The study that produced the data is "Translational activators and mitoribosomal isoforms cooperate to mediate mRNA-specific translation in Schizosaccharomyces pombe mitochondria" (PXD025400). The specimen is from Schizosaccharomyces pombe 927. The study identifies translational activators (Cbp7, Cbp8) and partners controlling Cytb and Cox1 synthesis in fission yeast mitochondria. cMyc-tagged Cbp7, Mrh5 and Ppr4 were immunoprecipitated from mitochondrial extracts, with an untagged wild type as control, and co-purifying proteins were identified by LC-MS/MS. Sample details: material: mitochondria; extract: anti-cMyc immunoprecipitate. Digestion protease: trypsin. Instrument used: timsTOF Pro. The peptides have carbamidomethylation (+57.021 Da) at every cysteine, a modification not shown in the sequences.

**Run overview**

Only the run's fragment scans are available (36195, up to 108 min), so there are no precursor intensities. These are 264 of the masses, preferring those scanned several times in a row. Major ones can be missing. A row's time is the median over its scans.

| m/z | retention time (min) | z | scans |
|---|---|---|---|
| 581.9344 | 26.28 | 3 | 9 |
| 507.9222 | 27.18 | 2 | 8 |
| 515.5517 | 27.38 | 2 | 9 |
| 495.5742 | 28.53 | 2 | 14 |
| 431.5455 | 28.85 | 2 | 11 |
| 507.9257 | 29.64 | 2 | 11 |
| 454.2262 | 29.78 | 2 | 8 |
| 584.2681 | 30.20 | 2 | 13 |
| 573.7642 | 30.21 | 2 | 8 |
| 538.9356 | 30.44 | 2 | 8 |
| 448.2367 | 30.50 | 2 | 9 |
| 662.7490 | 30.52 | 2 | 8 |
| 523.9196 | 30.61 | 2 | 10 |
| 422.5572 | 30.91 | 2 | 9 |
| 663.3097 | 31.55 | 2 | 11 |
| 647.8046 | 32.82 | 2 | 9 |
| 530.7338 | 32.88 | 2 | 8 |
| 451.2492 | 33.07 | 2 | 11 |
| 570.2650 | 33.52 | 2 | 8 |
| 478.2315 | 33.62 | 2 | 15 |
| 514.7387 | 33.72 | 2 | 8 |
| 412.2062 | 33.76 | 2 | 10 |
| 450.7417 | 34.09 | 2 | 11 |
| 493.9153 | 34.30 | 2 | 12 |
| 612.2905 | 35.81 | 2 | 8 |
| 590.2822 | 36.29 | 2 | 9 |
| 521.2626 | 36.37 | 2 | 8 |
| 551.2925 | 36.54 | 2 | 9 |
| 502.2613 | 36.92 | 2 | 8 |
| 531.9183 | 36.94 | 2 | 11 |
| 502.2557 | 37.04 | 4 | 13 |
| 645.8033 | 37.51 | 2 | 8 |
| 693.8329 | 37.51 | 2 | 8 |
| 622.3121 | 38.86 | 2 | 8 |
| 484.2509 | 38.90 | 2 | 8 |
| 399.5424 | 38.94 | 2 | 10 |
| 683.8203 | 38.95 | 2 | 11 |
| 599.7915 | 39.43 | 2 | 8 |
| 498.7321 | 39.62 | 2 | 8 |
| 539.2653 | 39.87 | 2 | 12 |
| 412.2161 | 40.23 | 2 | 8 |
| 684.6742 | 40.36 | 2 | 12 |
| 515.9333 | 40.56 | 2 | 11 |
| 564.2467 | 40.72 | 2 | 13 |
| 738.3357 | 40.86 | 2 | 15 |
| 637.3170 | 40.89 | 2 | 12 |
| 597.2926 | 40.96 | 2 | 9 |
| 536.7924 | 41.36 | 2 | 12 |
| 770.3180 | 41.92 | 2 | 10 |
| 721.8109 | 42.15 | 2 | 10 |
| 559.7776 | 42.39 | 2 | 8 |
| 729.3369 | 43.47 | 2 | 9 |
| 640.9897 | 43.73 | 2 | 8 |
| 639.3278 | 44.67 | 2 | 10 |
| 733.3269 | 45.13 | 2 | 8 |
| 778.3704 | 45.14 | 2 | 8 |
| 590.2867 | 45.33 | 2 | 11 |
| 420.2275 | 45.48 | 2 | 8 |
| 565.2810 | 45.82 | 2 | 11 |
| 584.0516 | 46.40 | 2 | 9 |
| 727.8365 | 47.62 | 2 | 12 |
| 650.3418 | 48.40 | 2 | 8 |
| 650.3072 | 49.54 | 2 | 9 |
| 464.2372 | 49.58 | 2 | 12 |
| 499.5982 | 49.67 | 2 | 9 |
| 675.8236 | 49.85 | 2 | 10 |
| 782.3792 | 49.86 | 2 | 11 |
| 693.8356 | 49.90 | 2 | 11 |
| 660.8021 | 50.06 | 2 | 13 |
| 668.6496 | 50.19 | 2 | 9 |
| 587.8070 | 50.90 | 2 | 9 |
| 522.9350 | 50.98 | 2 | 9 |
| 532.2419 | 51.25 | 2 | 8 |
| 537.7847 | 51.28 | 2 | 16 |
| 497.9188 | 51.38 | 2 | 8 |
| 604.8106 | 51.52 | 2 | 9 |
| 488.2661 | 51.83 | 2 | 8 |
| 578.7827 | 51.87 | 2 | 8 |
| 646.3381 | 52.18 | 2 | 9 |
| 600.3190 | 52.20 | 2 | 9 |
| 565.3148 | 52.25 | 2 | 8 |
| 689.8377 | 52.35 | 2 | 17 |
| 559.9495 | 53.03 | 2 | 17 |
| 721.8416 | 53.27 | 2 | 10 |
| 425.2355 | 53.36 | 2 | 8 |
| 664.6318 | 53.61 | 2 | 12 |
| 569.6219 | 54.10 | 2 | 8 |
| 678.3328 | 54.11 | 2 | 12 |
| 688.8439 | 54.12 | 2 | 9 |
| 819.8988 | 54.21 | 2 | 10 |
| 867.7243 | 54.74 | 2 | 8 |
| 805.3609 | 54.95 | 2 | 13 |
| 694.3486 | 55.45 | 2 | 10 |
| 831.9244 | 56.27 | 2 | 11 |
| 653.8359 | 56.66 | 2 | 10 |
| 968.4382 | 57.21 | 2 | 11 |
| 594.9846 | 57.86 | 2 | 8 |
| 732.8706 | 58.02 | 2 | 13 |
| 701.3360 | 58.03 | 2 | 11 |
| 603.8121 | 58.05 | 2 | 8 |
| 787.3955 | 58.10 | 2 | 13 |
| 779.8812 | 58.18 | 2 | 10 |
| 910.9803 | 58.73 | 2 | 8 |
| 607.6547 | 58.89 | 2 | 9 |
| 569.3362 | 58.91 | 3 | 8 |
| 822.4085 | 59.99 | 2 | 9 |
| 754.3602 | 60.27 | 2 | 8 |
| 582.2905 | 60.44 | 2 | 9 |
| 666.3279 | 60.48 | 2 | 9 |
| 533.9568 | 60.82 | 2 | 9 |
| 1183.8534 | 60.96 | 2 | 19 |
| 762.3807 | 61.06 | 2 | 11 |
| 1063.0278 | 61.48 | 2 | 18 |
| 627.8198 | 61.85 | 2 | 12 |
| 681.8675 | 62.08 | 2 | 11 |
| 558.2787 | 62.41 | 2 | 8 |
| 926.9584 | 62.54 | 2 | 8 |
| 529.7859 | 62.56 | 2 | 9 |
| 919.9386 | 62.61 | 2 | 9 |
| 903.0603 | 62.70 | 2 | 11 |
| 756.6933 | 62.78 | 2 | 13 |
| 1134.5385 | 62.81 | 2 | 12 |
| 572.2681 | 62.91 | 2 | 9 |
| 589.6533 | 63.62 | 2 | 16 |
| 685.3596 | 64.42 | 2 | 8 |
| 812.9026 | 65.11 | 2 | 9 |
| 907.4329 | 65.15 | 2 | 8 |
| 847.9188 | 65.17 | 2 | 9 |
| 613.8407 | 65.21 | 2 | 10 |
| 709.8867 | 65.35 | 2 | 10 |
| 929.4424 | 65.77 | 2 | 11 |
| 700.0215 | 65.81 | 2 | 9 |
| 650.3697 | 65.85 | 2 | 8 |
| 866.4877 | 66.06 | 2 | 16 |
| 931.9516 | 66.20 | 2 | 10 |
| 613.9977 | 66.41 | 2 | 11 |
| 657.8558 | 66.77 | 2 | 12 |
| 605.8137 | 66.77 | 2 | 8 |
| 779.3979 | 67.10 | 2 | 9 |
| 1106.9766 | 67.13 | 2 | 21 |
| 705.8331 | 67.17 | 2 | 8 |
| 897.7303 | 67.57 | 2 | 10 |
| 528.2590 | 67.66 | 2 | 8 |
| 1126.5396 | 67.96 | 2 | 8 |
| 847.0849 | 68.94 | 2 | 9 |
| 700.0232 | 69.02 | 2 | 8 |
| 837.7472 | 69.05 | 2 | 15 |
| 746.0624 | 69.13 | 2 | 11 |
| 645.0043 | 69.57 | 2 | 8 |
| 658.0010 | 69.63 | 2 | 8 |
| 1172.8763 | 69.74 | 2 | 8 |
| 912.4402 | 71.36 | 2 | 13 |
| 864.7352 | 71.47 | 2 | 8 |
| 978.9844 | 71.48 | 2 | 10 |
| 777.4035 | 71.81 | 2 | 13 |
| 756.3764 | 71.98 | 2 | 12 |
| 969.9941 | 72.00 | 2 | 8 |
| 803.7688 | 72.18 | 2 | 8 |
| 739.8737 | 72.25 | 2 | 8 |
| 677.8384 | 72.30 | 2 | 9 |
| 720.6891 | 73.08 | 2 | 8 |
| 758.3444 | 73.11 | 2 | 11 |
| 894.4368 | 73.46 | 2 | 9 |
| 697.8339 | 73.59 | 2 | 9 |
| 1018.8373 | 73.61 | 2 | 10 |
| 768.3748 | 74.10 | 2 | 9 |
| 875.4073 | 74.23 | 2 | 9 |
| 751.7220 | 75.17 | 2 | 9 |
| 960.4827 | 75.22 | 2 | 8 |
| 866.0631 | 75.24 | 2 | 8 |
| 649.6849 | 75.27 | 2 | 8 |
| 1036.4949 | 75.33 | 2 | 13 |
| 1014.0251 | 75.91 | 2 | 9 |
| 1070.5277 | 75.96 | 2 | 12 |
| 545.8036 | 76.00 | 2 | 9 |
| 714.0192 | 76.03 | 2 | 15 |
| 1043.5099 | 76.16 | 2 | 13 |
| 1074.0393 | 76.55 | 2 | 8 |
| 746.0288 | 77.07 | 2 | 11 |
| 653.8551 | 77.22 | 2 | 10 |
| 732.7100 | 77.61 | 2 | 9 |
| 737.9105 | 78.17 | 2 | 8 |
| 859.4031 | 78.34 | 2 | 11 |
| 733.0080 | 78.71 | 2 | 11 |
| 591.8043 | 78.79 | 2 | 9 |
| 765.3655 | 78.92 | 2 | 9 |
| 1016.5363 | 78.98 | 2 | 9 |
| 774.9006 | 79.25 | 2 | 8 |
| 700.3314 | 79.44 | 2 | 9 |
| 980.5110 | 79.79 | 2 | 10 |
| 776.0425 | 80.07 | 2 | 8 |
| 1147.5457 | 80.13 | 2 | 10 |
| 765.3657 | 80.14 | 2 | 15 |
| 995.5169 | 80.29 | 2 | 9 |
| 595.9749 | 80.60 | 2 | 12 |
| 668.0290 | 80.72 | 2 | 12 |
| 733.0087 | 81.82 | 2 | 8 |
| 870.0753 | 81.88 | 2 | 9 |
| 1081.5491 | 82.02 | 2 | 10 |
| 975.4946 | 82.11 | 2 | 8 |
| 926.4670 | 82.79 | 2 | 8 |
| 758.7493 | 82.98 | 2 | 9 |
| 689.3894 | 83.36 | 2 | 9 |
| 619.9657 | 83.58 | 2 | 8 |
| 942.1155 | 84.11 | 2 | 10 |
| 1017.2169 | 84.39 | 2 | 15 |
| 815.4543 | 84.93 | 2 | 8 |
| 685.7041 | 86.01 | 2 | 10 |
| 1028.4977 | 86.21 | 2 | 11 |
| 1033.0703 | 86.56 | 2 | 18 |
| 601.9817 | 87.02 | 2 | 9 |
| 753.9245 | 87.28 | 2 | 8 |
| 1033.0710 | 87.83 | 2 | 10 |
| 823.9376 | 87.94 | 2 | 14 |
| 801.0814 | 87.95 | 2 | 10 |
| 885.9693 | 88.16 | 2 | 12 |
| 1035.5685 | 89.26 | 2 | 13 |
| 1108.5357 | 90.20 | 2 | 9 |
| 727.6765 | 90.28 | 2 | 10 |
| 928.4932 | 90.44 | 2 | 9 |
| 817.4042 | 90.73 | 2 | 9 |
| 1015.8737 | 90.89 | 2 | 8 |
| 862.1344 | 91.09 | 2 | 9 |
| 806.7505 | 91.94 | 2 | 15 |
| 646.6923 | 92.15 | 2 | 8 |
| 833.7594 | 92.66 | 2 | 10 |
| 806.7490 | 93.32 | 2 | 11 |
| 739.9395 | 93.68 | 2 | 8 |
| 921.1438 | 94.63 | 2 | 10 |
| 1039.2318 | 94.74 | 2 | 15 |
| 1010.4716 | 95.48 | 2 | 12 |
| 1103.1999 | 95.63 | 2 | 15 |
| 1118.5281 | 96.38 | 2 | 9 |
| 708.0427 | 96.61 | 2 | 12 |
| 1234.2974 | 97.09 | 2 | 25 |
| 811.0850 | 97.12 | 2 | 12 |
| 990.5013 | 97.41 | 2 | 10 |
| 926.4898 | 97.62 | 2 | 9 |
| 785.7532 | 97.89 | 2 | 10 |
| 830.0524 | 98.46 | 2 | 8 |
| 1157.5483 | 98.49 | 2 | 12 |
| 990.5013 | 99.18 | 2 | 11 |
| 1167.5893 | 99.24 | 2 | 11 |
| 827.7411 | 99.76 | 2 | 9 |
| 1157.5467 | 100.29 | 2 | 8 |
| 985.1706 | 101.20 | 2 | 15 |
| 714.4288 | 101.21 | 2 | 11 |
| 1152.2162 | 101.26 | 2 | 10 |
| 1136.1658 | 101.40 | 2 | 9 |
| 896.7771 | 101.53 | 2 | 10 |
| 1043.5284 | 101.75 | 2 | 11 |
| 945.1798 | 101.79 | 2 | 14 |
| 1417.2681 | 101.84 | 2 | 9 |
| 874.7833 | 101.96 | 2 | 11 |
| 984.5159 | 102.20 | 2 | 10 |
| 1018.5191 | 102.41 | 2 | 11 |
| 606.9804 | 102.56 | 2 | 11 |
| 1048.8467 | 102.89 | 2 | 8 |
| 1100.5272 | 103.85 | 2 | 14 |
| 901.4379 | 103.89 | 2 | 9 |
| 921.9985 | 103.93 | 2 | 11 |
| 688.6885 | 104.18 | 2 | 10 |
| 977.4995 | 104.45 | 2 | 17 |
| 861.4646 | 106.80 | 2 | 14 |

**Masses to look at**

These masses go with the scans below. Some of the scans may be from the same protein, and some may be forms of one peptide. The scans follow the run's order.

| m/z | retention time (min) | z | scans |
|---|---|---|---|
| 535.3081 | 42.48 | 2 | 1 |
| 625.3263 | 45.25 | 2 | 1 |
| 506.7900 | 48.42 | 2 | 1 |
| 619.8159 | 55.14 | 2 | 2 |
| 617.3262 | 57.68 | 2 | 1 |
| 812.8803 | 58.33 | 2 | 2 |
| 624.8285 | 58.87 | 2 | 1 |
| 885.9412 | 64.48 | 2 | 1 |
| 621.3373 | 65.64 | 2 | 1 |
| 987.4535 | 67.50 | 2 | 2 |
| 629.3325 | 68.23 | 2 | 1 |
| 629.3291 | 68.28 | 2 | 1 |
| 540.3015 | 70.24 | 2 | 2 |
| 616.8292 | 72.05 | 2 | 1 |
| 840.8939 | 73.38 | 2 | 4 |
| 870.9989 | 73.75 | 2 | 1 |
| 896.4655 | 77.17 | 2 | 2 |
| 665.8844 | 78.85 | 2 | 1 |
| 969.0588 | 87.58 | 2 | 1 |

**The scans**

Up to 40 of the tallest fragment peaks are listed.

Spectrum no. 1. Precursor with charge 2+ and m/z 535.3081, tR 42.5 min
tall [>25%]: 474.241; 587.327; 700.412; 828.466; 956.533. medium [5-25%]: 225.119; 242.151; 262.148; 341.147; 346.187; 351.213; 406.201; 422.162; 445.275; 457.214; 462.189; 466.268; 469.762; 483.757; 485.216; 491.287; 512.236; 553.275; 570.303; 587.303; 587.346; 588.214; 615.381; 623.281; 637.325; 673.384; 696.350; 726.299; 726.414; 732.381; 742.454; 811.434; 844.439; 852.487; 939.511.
Best match: IQQLLQGNR (confident, 99%)
Ion assignments:
| m/z | ion |
|---|---|
| 346.187 | y3 |
| 474.241 | y4 |
| 587.327 | y5 |
| 700.412 | y6 |
| 828.466 | y7 |
| 956.533 | y8 |
| 242.151 | b2 |
| 457.214 | y4-NH3 |
| 570.303 | y5-NH3 |
| 811.434 | y7-NH3 |
| 939.511 | y8-NH3 |
| 466.268 | b4-NH3 |

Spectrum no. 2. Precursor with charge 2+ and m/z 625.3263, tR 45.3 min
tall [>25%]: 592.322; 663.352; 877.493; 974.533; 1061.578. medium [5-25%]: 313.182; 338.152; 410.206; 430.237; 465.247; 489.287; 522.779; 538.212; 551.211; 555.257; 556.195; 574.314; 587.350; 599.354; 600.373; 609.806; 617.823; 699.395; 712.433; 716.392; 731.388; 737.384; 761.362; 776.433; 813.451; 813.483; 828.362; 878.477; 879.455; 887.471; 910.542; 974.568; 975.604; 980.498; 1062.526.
Best match: TSSPTLAM(ox)NIAK (confident, 99%)
Ion assignments:
| m/z | ion |
|---|---|
| 592.322 | y5 |
| 663.352 | y6 |
| 776.433 | y7 |
| 877.493 | y8 |
| 974.533 | y9 |
| 1061.578 | y10 |
| 599.354 | y6-CH4SO |
| 813.483 | y8-CH4SO |
| 430.237 | y8-H2O^2 |
| 910.542 | y9-CH4SO |
| 522.779 | y10-NH3^2 |

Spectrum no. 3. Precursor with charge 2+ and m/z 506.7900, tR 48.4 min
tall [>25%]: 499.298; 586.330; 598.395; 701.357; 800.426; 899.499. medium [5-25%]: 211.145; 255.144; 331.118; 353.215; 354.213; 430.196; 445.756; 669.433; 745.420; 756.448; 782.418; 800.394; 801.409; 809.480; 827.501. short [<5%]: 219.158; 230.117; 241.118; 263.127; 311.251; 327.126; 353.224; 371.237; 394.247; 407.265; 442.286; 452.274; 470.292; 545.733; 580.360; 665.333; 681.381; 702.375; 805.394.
Best match: IVVDSGAVPR (confident, 99%)
Ion assignments:
| m/z | ion |
|---|---|
| 371.237 | y3 |
| 499.298 | y5 |
| 586.330 | y6 |
| 701.357 | y7 |
| 800.426 | y8 |
| 899.499 | y9 |
| 255.144 | y2-NH3 |
| 354.213 | y3-NH3 |
| 782.418 | y8-H2O |

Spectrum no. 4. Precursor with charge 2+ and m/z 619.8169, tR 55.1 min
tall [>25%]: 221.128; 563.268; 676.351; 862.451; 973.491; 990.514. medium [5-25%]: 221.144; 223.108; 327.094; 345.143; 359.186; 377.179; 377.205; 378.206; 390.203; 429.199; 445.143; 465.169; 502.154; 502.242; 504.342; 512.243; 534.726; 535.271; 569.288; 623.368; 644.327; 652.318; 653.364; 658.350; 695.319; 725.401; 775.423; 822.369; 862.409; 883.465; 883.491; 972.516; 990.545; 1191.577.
Best match: TFQSVIGEETK (confident, 99%)
Ion assignments:
| m/z | ion |
|---|---|
| 377.205 | y3 |
| 563.268 | y5 |
| 676.351 | y6 |
| 775.423 | y7 |
| 862.451 | y8 |
| 990.514 | y9 |
| 569.288 | y10^2 |
| 377.179 | b3 |
| 359.186 | y3-H2O |
| 972.516 | y9-H2O |
| 973.491 | y9-NH3 |
| 658.350 | b6-H2O |
| 221.128 | a2 |
| 429.199 | int. IGEE |

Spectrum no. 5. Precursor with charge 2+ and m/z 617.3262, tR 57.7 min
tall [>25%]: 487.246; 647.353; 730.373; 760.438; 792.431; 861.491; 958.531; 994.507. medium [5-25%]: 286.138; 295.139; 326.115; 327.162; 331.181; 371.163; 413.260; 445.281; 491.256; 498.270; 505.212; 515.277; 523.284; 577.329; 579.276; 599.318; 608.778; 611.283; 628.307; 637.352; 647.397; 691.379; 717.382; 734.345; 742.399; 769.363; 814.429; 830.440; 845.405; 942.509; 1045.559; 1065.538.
Against scan 2, the neutral mass is about 16.00 Da lighter. Shifted by that mass: scan 2's y6 to 647.353, y7 to 760.438, y8 to 861.491, y9 to 958.531, y10 to 1045.559.
Best match: TSSPTLAMNIAK (confident, 99%)
Ion assignments:
| m/z | ion |
|---|---|
| 445.281 | y4 |
| 647.353 | y6 |
| 760.438 | y7 |
| 861.491 | y8 |
| 958.531 | y9 |
| 1045.559 | y10 |
| 523.284 | y10^2 |
| 286.138 | int. SPT |
| 628.307 | int. PTLAMN |

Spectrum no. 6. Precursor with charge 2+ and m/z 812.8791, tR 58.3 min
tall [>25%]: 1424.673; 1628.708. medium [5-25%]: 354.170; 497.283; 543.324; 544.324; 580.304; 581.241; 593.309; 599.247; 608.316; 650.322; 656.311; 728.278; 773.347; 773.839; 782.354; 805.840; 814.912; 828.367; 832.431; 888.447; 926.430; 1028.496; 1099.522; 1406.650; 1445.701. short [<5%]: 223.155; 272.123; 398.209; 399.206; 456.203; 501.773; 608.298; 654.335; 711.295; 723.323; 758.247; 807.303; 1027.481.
Best match: AEPGTAATVVEEYCK (probable, 90%)
Ion assignments:
| m/z | ion |
|---|---|
| 599.247 | y4 |
| 728.278 | y5 |
| 926.430 | y7 |
| 1027.481 | y8 |
| 1424.673 | y13 |
| 456.203 | b5 |
| 581.241 | y4-H2O |
| 1406.650 | y13-H2O |

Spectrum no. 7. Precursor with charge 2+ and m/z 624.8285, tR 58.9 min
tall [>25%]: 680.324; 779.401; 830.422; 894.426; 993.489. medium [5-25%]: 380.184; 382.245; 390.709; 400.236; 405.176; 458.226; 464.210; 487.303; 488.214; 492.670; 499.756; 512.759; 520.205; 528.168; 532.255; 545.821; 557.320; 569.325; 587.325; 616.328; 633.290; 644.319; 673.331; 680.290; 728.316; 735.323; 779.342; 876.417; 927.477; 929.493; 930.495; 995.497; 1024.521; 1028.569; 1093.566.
Best match: GVVVDVESM(ox)GLK (probable, 90%)
Ion assignments:
| m/z | ion |
|---|---|
| 680.324 | y6 |
| 779.401 | y7 |
| 894.426 | y8 |
| 993.489 | y9 |
| 569.325 | b6 |
| 616.328 | y6-CH4SO |
| 830.422 | y8-CH4SO |
| 876.417 | y8-H2O |
| 929.493 | y9-CH4SO |
| 405.176 | int. SM(ox)GL |
| 930.495 | y9-CH4SO M+1 |

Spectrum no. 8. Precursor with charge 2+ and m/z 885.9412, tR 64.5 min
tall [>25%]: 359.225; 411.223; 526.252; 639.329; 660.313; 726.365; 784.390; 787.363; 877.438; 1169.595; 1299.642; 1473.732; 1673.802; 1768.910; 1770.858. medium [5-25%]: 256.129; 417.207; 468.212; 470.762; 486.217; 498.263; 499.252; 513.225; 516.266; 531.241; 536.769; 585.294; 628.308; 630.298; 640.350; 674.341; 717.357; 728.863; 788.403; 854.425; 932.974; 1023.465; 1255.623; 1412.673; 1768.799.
Best match: VSSLESGSGLQSLDYTK (probable, 90%)
Ion assignments:
| m/z | ion |
|---|---|
| 411.223 | y3 |
| 526.252 | y4 |
| 639.329 | y5 |
| 726.365 | y6 |
| 854.425 | y7 |
| 1255.623 | y12 |
| 628.308 | y12^2 |
| 516.266 | b5 |
| 660.313 | b7 |
| 784.390 | y15-NH3^2 |
| 256.129 | b3-H2O |
| 498.263 | b5-H2O |
| 585.294 | b6-H2O |
| 877.438 | precursor-NH3^2 |

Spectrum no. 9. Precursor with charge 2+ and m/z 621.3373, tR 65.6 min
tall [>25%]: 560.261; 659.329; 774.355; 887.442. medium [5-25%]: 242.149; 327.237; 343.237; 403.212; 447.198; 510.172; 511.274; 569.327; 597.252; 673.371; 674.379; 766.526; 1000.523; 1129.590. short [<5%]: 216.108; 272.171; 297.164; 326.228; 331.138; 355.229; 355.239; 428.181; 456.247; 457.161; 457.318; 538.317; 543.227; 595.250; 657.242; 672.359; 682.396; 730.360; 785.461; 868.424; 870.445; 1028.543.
Best match: IGAILDVGCAPR (confident, 99%)
Ion assignments:
| m/z | ion |
|---|---|
| 272.171 | y2 |
| 560.261 | y5 |
| 659.329 | y6 |
| 774.355 | y7 |
| 887.442 | y8 |
| 1000.523 | y9 |
| 242.149 | b3 |
| 355.239 | b4 |
| 543.227 | y5-NH3 |
| 327.237 | a4 |

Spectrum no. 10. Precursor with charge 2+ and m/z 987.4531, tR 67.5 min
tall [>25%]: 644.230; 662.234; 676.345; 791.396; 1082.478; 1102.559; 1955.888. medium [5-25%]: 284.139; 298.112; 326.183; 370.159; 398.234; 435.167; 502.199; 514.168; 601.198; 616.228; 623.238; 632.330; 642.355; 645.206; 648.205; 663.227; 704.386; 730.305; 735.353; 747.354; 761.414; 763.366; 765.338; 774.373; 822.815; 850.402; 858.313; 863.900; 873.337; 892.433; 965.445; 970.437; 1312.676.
Best match: WNNSCPNPLTNPQEFR (probable, 90%)
Ion assignments:
| m/z | ion |
|---|---|
| 676.345 | y5 |
| 1312.676 | y11 |
| 502.199 | b4 |
| 662.234 | b5 |
| 873.337 | b7 |
| 644.230 | b5-H2O |
| 645.206 | b5-NH3 |

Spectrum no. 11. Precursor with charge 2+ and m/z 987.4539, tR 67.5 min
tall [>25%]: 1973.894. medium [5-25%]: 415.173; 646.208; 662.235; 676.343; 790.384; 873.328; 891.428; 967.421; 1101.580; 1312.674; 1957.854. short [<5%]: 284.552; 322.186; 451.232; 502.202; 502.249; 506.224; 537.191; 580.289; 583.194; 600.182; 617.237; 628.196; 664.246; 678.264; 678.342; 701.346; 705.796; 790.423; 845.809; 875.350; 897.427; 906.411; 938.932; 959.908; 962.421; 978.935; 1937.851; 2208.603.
Same precursor as scan 10 and at about the same time. The peaks in common include scan 10's b4, b5, b7, y5 and y11.
Best match: WNNSCPNPLTNPQEFR (confident, 99%)
Ion assignments:
| m/z | ion |
|---|---|
| 322.186 | y2 |
| 451.232 | y3 |
| 676.343 | y5 |
| 790.384 | y6 |
| 891.428 | y7 |
| 1101.580 | y9 |
| 1312.674 | y11 |
| 415.173 | b3 |
| 502.202 | b4 |
| 662.235 | b5 |
| 873.328 | b7 |
| 978.935 | precursor-NH3^2 |
| 1973.894 | precursor |

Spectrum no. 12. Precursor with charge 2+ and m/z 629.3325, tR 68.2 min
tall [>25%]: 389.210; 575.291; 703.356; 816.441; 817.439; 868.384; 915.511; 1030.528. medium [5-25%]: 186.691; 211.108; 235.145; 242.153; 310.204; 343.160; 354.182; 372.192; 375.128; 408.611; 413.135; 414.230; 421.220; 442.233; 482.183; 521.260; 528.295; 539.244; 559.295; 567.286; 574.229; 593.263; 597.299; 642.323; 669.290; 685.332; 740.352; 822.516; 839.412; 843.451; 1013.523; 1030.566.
Best match: NIDVLQWQNK (confident, 99%)
Ion assignments:
| m/z | ion |
|---|---|
| 389.210 | y3 |
| 575.291 | y4 |
| 703.356 | y5 |
| 816.441 | y6 |
| 915.511 | y7 |
| 1030.528 | y8 |
| 343.160 | b3 |
| 442.233 | b4 |
| 372.192 | y3-NH3 |
| 1013.523 | y8-NH3 |
| 211.108 | b2-NH3 |

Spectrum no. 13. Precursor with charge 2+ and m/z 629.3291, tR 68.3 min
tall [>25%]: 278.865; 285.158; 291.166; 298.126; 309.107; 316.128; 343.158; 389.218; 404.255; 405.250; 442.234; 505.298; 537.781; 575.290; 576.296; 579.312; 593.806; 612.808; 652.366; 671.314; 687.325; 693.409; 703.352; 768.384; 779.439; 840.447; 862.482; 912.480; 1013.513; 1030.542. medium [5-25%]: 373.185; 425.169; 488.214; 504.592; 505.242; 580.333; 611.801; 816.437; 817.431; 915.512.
Same precursor as scan 12 and at about the same time. Recurring here: scan 12's b3, b4, y3, y4, y5, y6, y7 and y8.
Best match: NIDVLQWQNK (confident, 99%)
Ion assignments:
| m/z | ion |
|---|---|
| 389.218 | y3 |
| 575.290 | y4 |
| 703.352 | y5 |
| 816.437 | y6 |
| 915.512 | y7 |
| 1030.542 | y8 |
| 343.158 | b3 |
| 442.234 | b4 |
| 1013.513 | y8-NH3 |
Likely interfering peptide: EAAFSTFTLGSK (2+, m/z 629.82): y3 291.166, y4 404.255, y5 505.298, y6 652.366, y8 840.447

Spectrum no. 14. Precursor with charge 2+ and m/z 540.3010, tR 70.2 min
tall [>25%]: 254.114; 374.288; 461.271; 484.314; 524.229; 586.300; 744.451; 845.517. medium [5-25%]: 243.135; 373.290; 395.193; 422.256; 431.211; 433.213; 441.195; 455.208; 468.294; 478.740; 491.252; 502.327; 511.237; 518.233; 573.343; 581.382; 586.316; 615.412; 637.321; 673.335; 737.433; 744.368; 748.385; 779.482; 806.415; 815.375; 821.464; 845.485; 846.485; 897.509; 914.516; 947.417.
Best match: FSTEIELIK (confident, 99%)
Ion assignments:
| m/z | ion |
|---|---|
| 502.327 | y4 |
| 615.412 | y5 |
| 744.451 | y6 |
| 845.485 | y7 |
| 484.314 | y4-H2O |
| 914.516 | y8-H2O |
| 431.211 | int. STEI |

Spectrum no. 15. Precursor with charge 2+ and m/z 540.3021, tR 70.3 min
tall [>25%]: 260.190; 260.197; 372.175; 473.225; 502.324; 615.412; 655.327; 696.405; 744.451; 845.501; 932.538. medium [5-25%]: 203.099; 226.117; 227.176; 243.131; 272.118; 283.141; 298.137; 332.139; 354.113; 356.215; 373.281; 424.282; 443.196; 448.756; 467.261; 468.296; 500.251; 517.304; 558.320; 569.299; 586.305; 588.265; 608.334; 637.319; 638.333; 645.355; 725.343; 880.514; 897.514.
The same precursor as scan 14 and at about the same time. Recurring here: scan 14's y4, y5, y6 and y7.
Best match: FSTEIELIK (confident, 99%)
Ion assignments:
| m/z | ion |
|---|---|
| 260.197 | y2 |
| 373.281 | y3 |
| 502.324 | y4 |
| 615.412 | y5 |
| 744.451 | y6 |
| 845.501 | y7 |
| 932.538 | y8 |
| 372.175 | int. EIE |
| 473.225 | int. TEIE |

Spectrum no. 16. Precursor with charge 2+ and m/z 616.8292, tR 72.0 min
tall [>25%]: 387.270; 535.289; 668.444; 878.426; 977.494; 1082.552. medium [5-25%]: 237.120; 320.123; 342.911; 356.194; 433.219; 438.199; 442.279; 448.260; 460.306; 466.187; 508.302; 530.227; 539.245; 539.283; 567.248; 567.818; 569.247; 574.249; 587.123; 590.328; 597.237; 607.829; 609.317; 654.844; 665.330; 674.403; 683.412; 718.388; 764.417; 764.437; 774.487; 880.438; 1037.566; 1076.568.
Best match: GVVVDVESMGLK (probable, 90%)
Ion assignments:
| m/z | ion |
|---|---|
| 448.260 | y4 |
| 535.289 | y5 |
| 878.426 | y8 |
| 977.494 | y9 |
| 1076.568 | y10 |
| 607.829 | precursor-H2O^2 |

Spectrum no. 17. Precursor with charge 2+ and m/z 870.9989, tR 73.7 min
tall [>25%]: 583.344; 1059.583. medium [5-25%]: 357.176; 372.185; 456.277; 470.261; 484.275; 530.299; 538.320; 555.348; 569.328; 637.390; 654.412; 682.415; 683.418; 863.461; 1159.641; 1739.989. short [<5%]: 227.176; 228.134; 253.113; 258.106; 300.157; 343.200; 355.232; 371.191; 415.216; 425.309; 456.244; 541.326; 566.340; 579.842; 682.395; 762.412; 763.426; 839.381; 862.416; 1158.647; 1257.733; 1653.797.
Best match: LLGAEVVPVTSGTQTLR (probable, 90%)
Ion assignments:
| m/z | ion |
|---|---|
| 762.412 | y7 |
| 863.461 | y8 |
| 1059.583 | y10 |
| 530.299 | y10^2 |
| 1158.647 | y11 |
| 1257.733 | y12 |
| 227.176 | b2 |
| 355.232 | b4 |
| 484.275 | b5 |
| 583.344 | b6 |
| 682.415 | b7 |
| 555.348 | a6 |
| 300.157 | int. AEV |
| 343.200 | int. QTL |
| 357.176 | int. GAEV |
| 371.191 | int. LGAE |

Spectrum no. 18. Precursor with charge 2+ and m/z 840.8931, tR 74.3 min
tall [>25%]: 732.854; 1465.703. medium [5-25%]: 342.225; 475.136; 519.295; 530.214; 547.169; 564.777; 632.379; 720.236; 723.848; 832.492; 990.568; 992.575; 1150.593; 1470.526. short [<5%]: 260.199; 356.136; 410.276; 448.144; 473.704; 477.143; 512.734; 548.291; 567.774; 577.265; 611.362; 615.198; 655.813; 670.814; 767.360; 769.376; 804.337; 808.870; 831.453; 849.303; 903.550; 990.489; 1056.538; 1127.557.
Best match: ESPGCCSASLLMQLK (confident, 99%)
Ion assignments:
| m/z | ion |
|---|---|
| 260.199 | y2 |
| 519.295 | y4 |
| 632.379 | y5 |
| 832.492 | y7 |
| 903.550 | y8 |
| 990.568 | y9 |
| 1150.593 | y10 |
| 655.813 | y11^2 |
| 732.854 | y13^2 |
| 849.303 | b8 |
| 723.848 | y13-H2O^2 |
| 767.360 | y14-H2O^2 |

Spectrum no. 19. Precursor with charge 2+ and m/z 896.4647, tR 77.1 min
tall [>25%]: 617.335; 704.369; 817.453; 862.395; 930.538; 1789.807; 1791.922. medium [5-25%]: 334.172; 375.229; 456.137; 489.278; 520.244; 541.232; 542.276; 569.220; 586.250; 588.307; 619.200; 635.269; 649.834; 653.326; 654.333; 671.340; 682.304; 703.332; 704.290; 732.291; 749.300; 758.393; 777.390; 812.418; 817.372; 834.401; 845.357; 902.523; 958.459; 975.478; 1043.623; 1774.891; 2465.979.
Best match: IYGADDNLIISGANLSR (confident, 99%)
Ion assignments:
| m/z | ion |
|---|---|
| 375.229 | y3 |
| 489.278 | y4 |
| 617.335 | y6 |
| 704.369 | y7 |
| 817.453 | y8 |
| 930.538 | y9 |
| 1043.623 | y10 |
| 758.393 | y15^2 |
| 334.172 | b3 |
| 520.244 | b5 |
| 635.269 | b6 |
| 862.395 | b8 |
| 975.478 | b9 |
| 732.291 | b7-NH3 |
| 845.357 | b8-NH3 |
| 958.459 | b9-NH3 |
| 834.401 | a8 |
| 1791.922 | precursor |

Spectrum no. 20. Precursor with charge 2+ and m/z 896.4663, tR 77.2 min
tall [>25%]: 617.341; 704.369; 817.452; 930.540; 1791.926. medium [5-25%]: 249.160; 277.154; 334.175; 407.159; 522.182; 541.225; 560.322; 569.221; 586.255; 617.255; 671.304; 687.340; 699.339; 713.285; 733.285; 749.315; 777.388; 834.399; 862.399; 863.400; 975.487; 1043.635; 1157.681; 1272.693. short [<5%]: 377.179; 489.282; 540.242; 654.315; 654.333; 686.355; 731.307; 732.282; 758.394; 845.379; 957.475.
Same precursor as scan 19 and at about the same time. Shared peaks include scan 19's b9, y4, y6, y7, y8, y9, y10 and y15^2.
Best match: IYGADDNLIISGANLSR (confident, 99%)
Ion assignments:
| m/z | ion |
|---|---|
| 489.282 | y4 |
| 560.322 | y5 |
| 617.341 | y6 |
| 704.369 | y7 |
| 817.452 | y8 |
| 930.540 | y9 |
| 1043.635 | y10 |
| 1157.681 | y11 |
| 1272.693 | y12 |
| 758.394 | y15^2 |
| 277.154 | b2 |
| 334.175 | b3 |
| 749.315 | b7 |
| 862.399 | b8 |
| 975.487 | b9 |
| 686.355 | y7-H2O |
| 687.340 | y7-NH3 |
| 617.255 | b6-H2O |
| 731.307 | b7-H2O |
| 732.282 | b7-NH3 |
| 845.379 | b8-NH3 |
| 957.475 | b9-H2O |
| 249.160 | a2 |
| 834.399 | a8 |
| 1791.926 | precursor |
| 407.159 | int. YGAD |

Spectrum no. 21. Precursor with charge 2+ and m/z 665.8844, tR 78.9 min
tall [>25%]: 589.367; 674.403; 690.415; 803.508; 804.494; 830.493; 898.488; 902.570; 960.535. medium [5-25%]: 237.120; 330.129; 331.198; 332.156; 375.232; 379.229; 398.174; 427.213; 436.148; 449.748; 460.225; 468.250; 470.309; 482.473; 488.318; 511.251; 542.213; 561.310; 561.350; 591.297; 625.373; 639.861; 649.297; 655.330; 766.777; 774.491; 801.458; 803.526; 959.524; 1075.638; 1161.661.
Best match: GISGNVITTIISR (confident, 99%)
Ion assignments:
| m/z | ion |
|---|---|
| 375.232 | y3 |
| 488.318 | y4 |
| 589.367 | y5 |
| 690.415 | y6 |
| 803.508 | y7 |
| 902.570 | y8 |
| 470.309 | y4-H2O |
| 511.251 | b6-NH3 |

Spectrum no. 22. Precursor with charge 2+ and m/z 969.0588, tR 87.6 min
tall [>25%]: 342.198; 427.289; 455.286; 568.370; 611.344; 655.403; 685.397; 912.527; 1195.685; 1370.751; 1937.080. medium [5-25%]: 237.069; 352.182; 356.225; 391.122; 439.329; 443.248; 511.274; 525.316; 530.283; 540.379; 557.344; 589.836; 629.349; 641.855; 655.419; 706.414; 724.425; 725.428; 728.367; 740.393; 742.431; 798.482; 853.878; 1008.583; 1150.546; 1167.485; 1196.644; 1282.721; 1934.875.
Best match: LVELLSSPSVNIQTPALR (confident, 99%)
Ion assignments:
| m/z | ion |
|---|---|
| 557.344 | y5 |
| 685.397 | y6 |
| 798.482 | y7 |
| 912.527 | y8 |
| 1195.685 | y11 |
| 1282.721 | y12 |
| 641.855 | y12^2 |
| 342.198 | b3 |
| 455.286 | b4 |
| 568.370 | b5 |
| 655.403 | b6 |
| 742.431 | b7 |
| 589.836 | y11-NH3^2 |
| 724.425 | b7-H2O |
| 427.289 | a4 |
| 540.379 | a5 |
| 443.248 | int. ELLS |

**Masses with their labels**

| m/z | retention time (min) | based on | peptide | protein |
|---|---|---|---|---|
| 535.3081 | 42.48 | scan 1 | IQQLLQGNR | pgs1 |
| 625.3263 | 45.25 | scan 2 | TSSPTLAM(ox)NIAK | mrp17 |
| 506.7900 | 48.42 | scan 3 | IVVDSGAVPR | imp1 |
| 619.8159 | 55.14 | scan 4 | TFQSVIGEETK | trp2 |
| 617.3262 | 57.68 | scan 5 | TSSPTLAMNIAK | mrp17 |
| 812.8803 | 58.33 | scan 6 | AEPGTAATVVEEYCK | trp2 |
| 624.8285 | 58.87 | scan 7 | GVVVDVESM(ox)GLK | mrp17 |
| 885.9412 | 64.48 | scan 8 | VSSLESGSGLQSLDYTK | kap104 |
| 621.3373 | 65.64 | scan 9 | IGAILDVGCAPR | imp1 |
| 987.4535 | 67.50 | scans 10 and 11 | WNNSCPNPLTNPQEFR | pgs1 |
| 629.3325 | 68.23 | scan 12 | NIDVLQWQNK | pgs1 |
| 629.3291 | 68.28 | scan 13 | NIDVLQWQNK | pgs1 |
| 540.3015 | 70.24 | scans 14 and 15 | FSTEIELIK | pgs1 |
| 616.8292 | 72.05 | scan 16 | GVVVDVESMGLK | mrp17 |
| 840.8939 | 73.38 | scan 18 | ESPGCCSASLLMQLK | pgs1 |
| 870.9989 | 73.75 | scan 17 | LLGAEVVPVTSGTQTLR | trp2 |
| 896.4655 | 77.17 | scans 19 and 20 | IYGADDNLIISGANLSR | pgs1 |
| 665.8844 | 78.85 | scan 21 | GISGNVITTIISR | kap104 |
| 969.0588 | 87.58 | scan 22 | LVELLSSPSVNIQTPALR | imp1 |

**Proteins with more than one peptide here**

- Scans 1, 10, 11, 12, 13, 14, 15, 18, 19 and 20: 6 peptides of CDP-diacylglycerol--glycerol-3-phosphate 3-phosphatidyltransferase (pgs1, Q9HDW1). These scans cover residues 97-111, 151-167, 227-242, 249-257, 401-410 and 465-473 of its 502 residues.
- Scans 2, 5, 7 and 16: 2 peptides of Small ribosomal subunit protein bS6m (mrp17, Q9UT82). These scans cover residues 19-30 and 41-52 of its 111 residues.
- Scans 3, 9 and 22: 3 peptides of Importin subunit alpha-2 (imp1, O94374). These scans cover residues 157-166 and 283-312 of its 539 residues.
- Scans 4, 6 and 17: 3 peptides of Tryptophan synthase (trp2, O13831). These scans cover residues 247-261, 445-461 and 497-507 of its 697 residues.
- Scans 8 and 21: 2 peptides of Importin subunit beta-2 (kap104, O14089). These scans cover residues 79-95 and 111-123 of its 910 residues.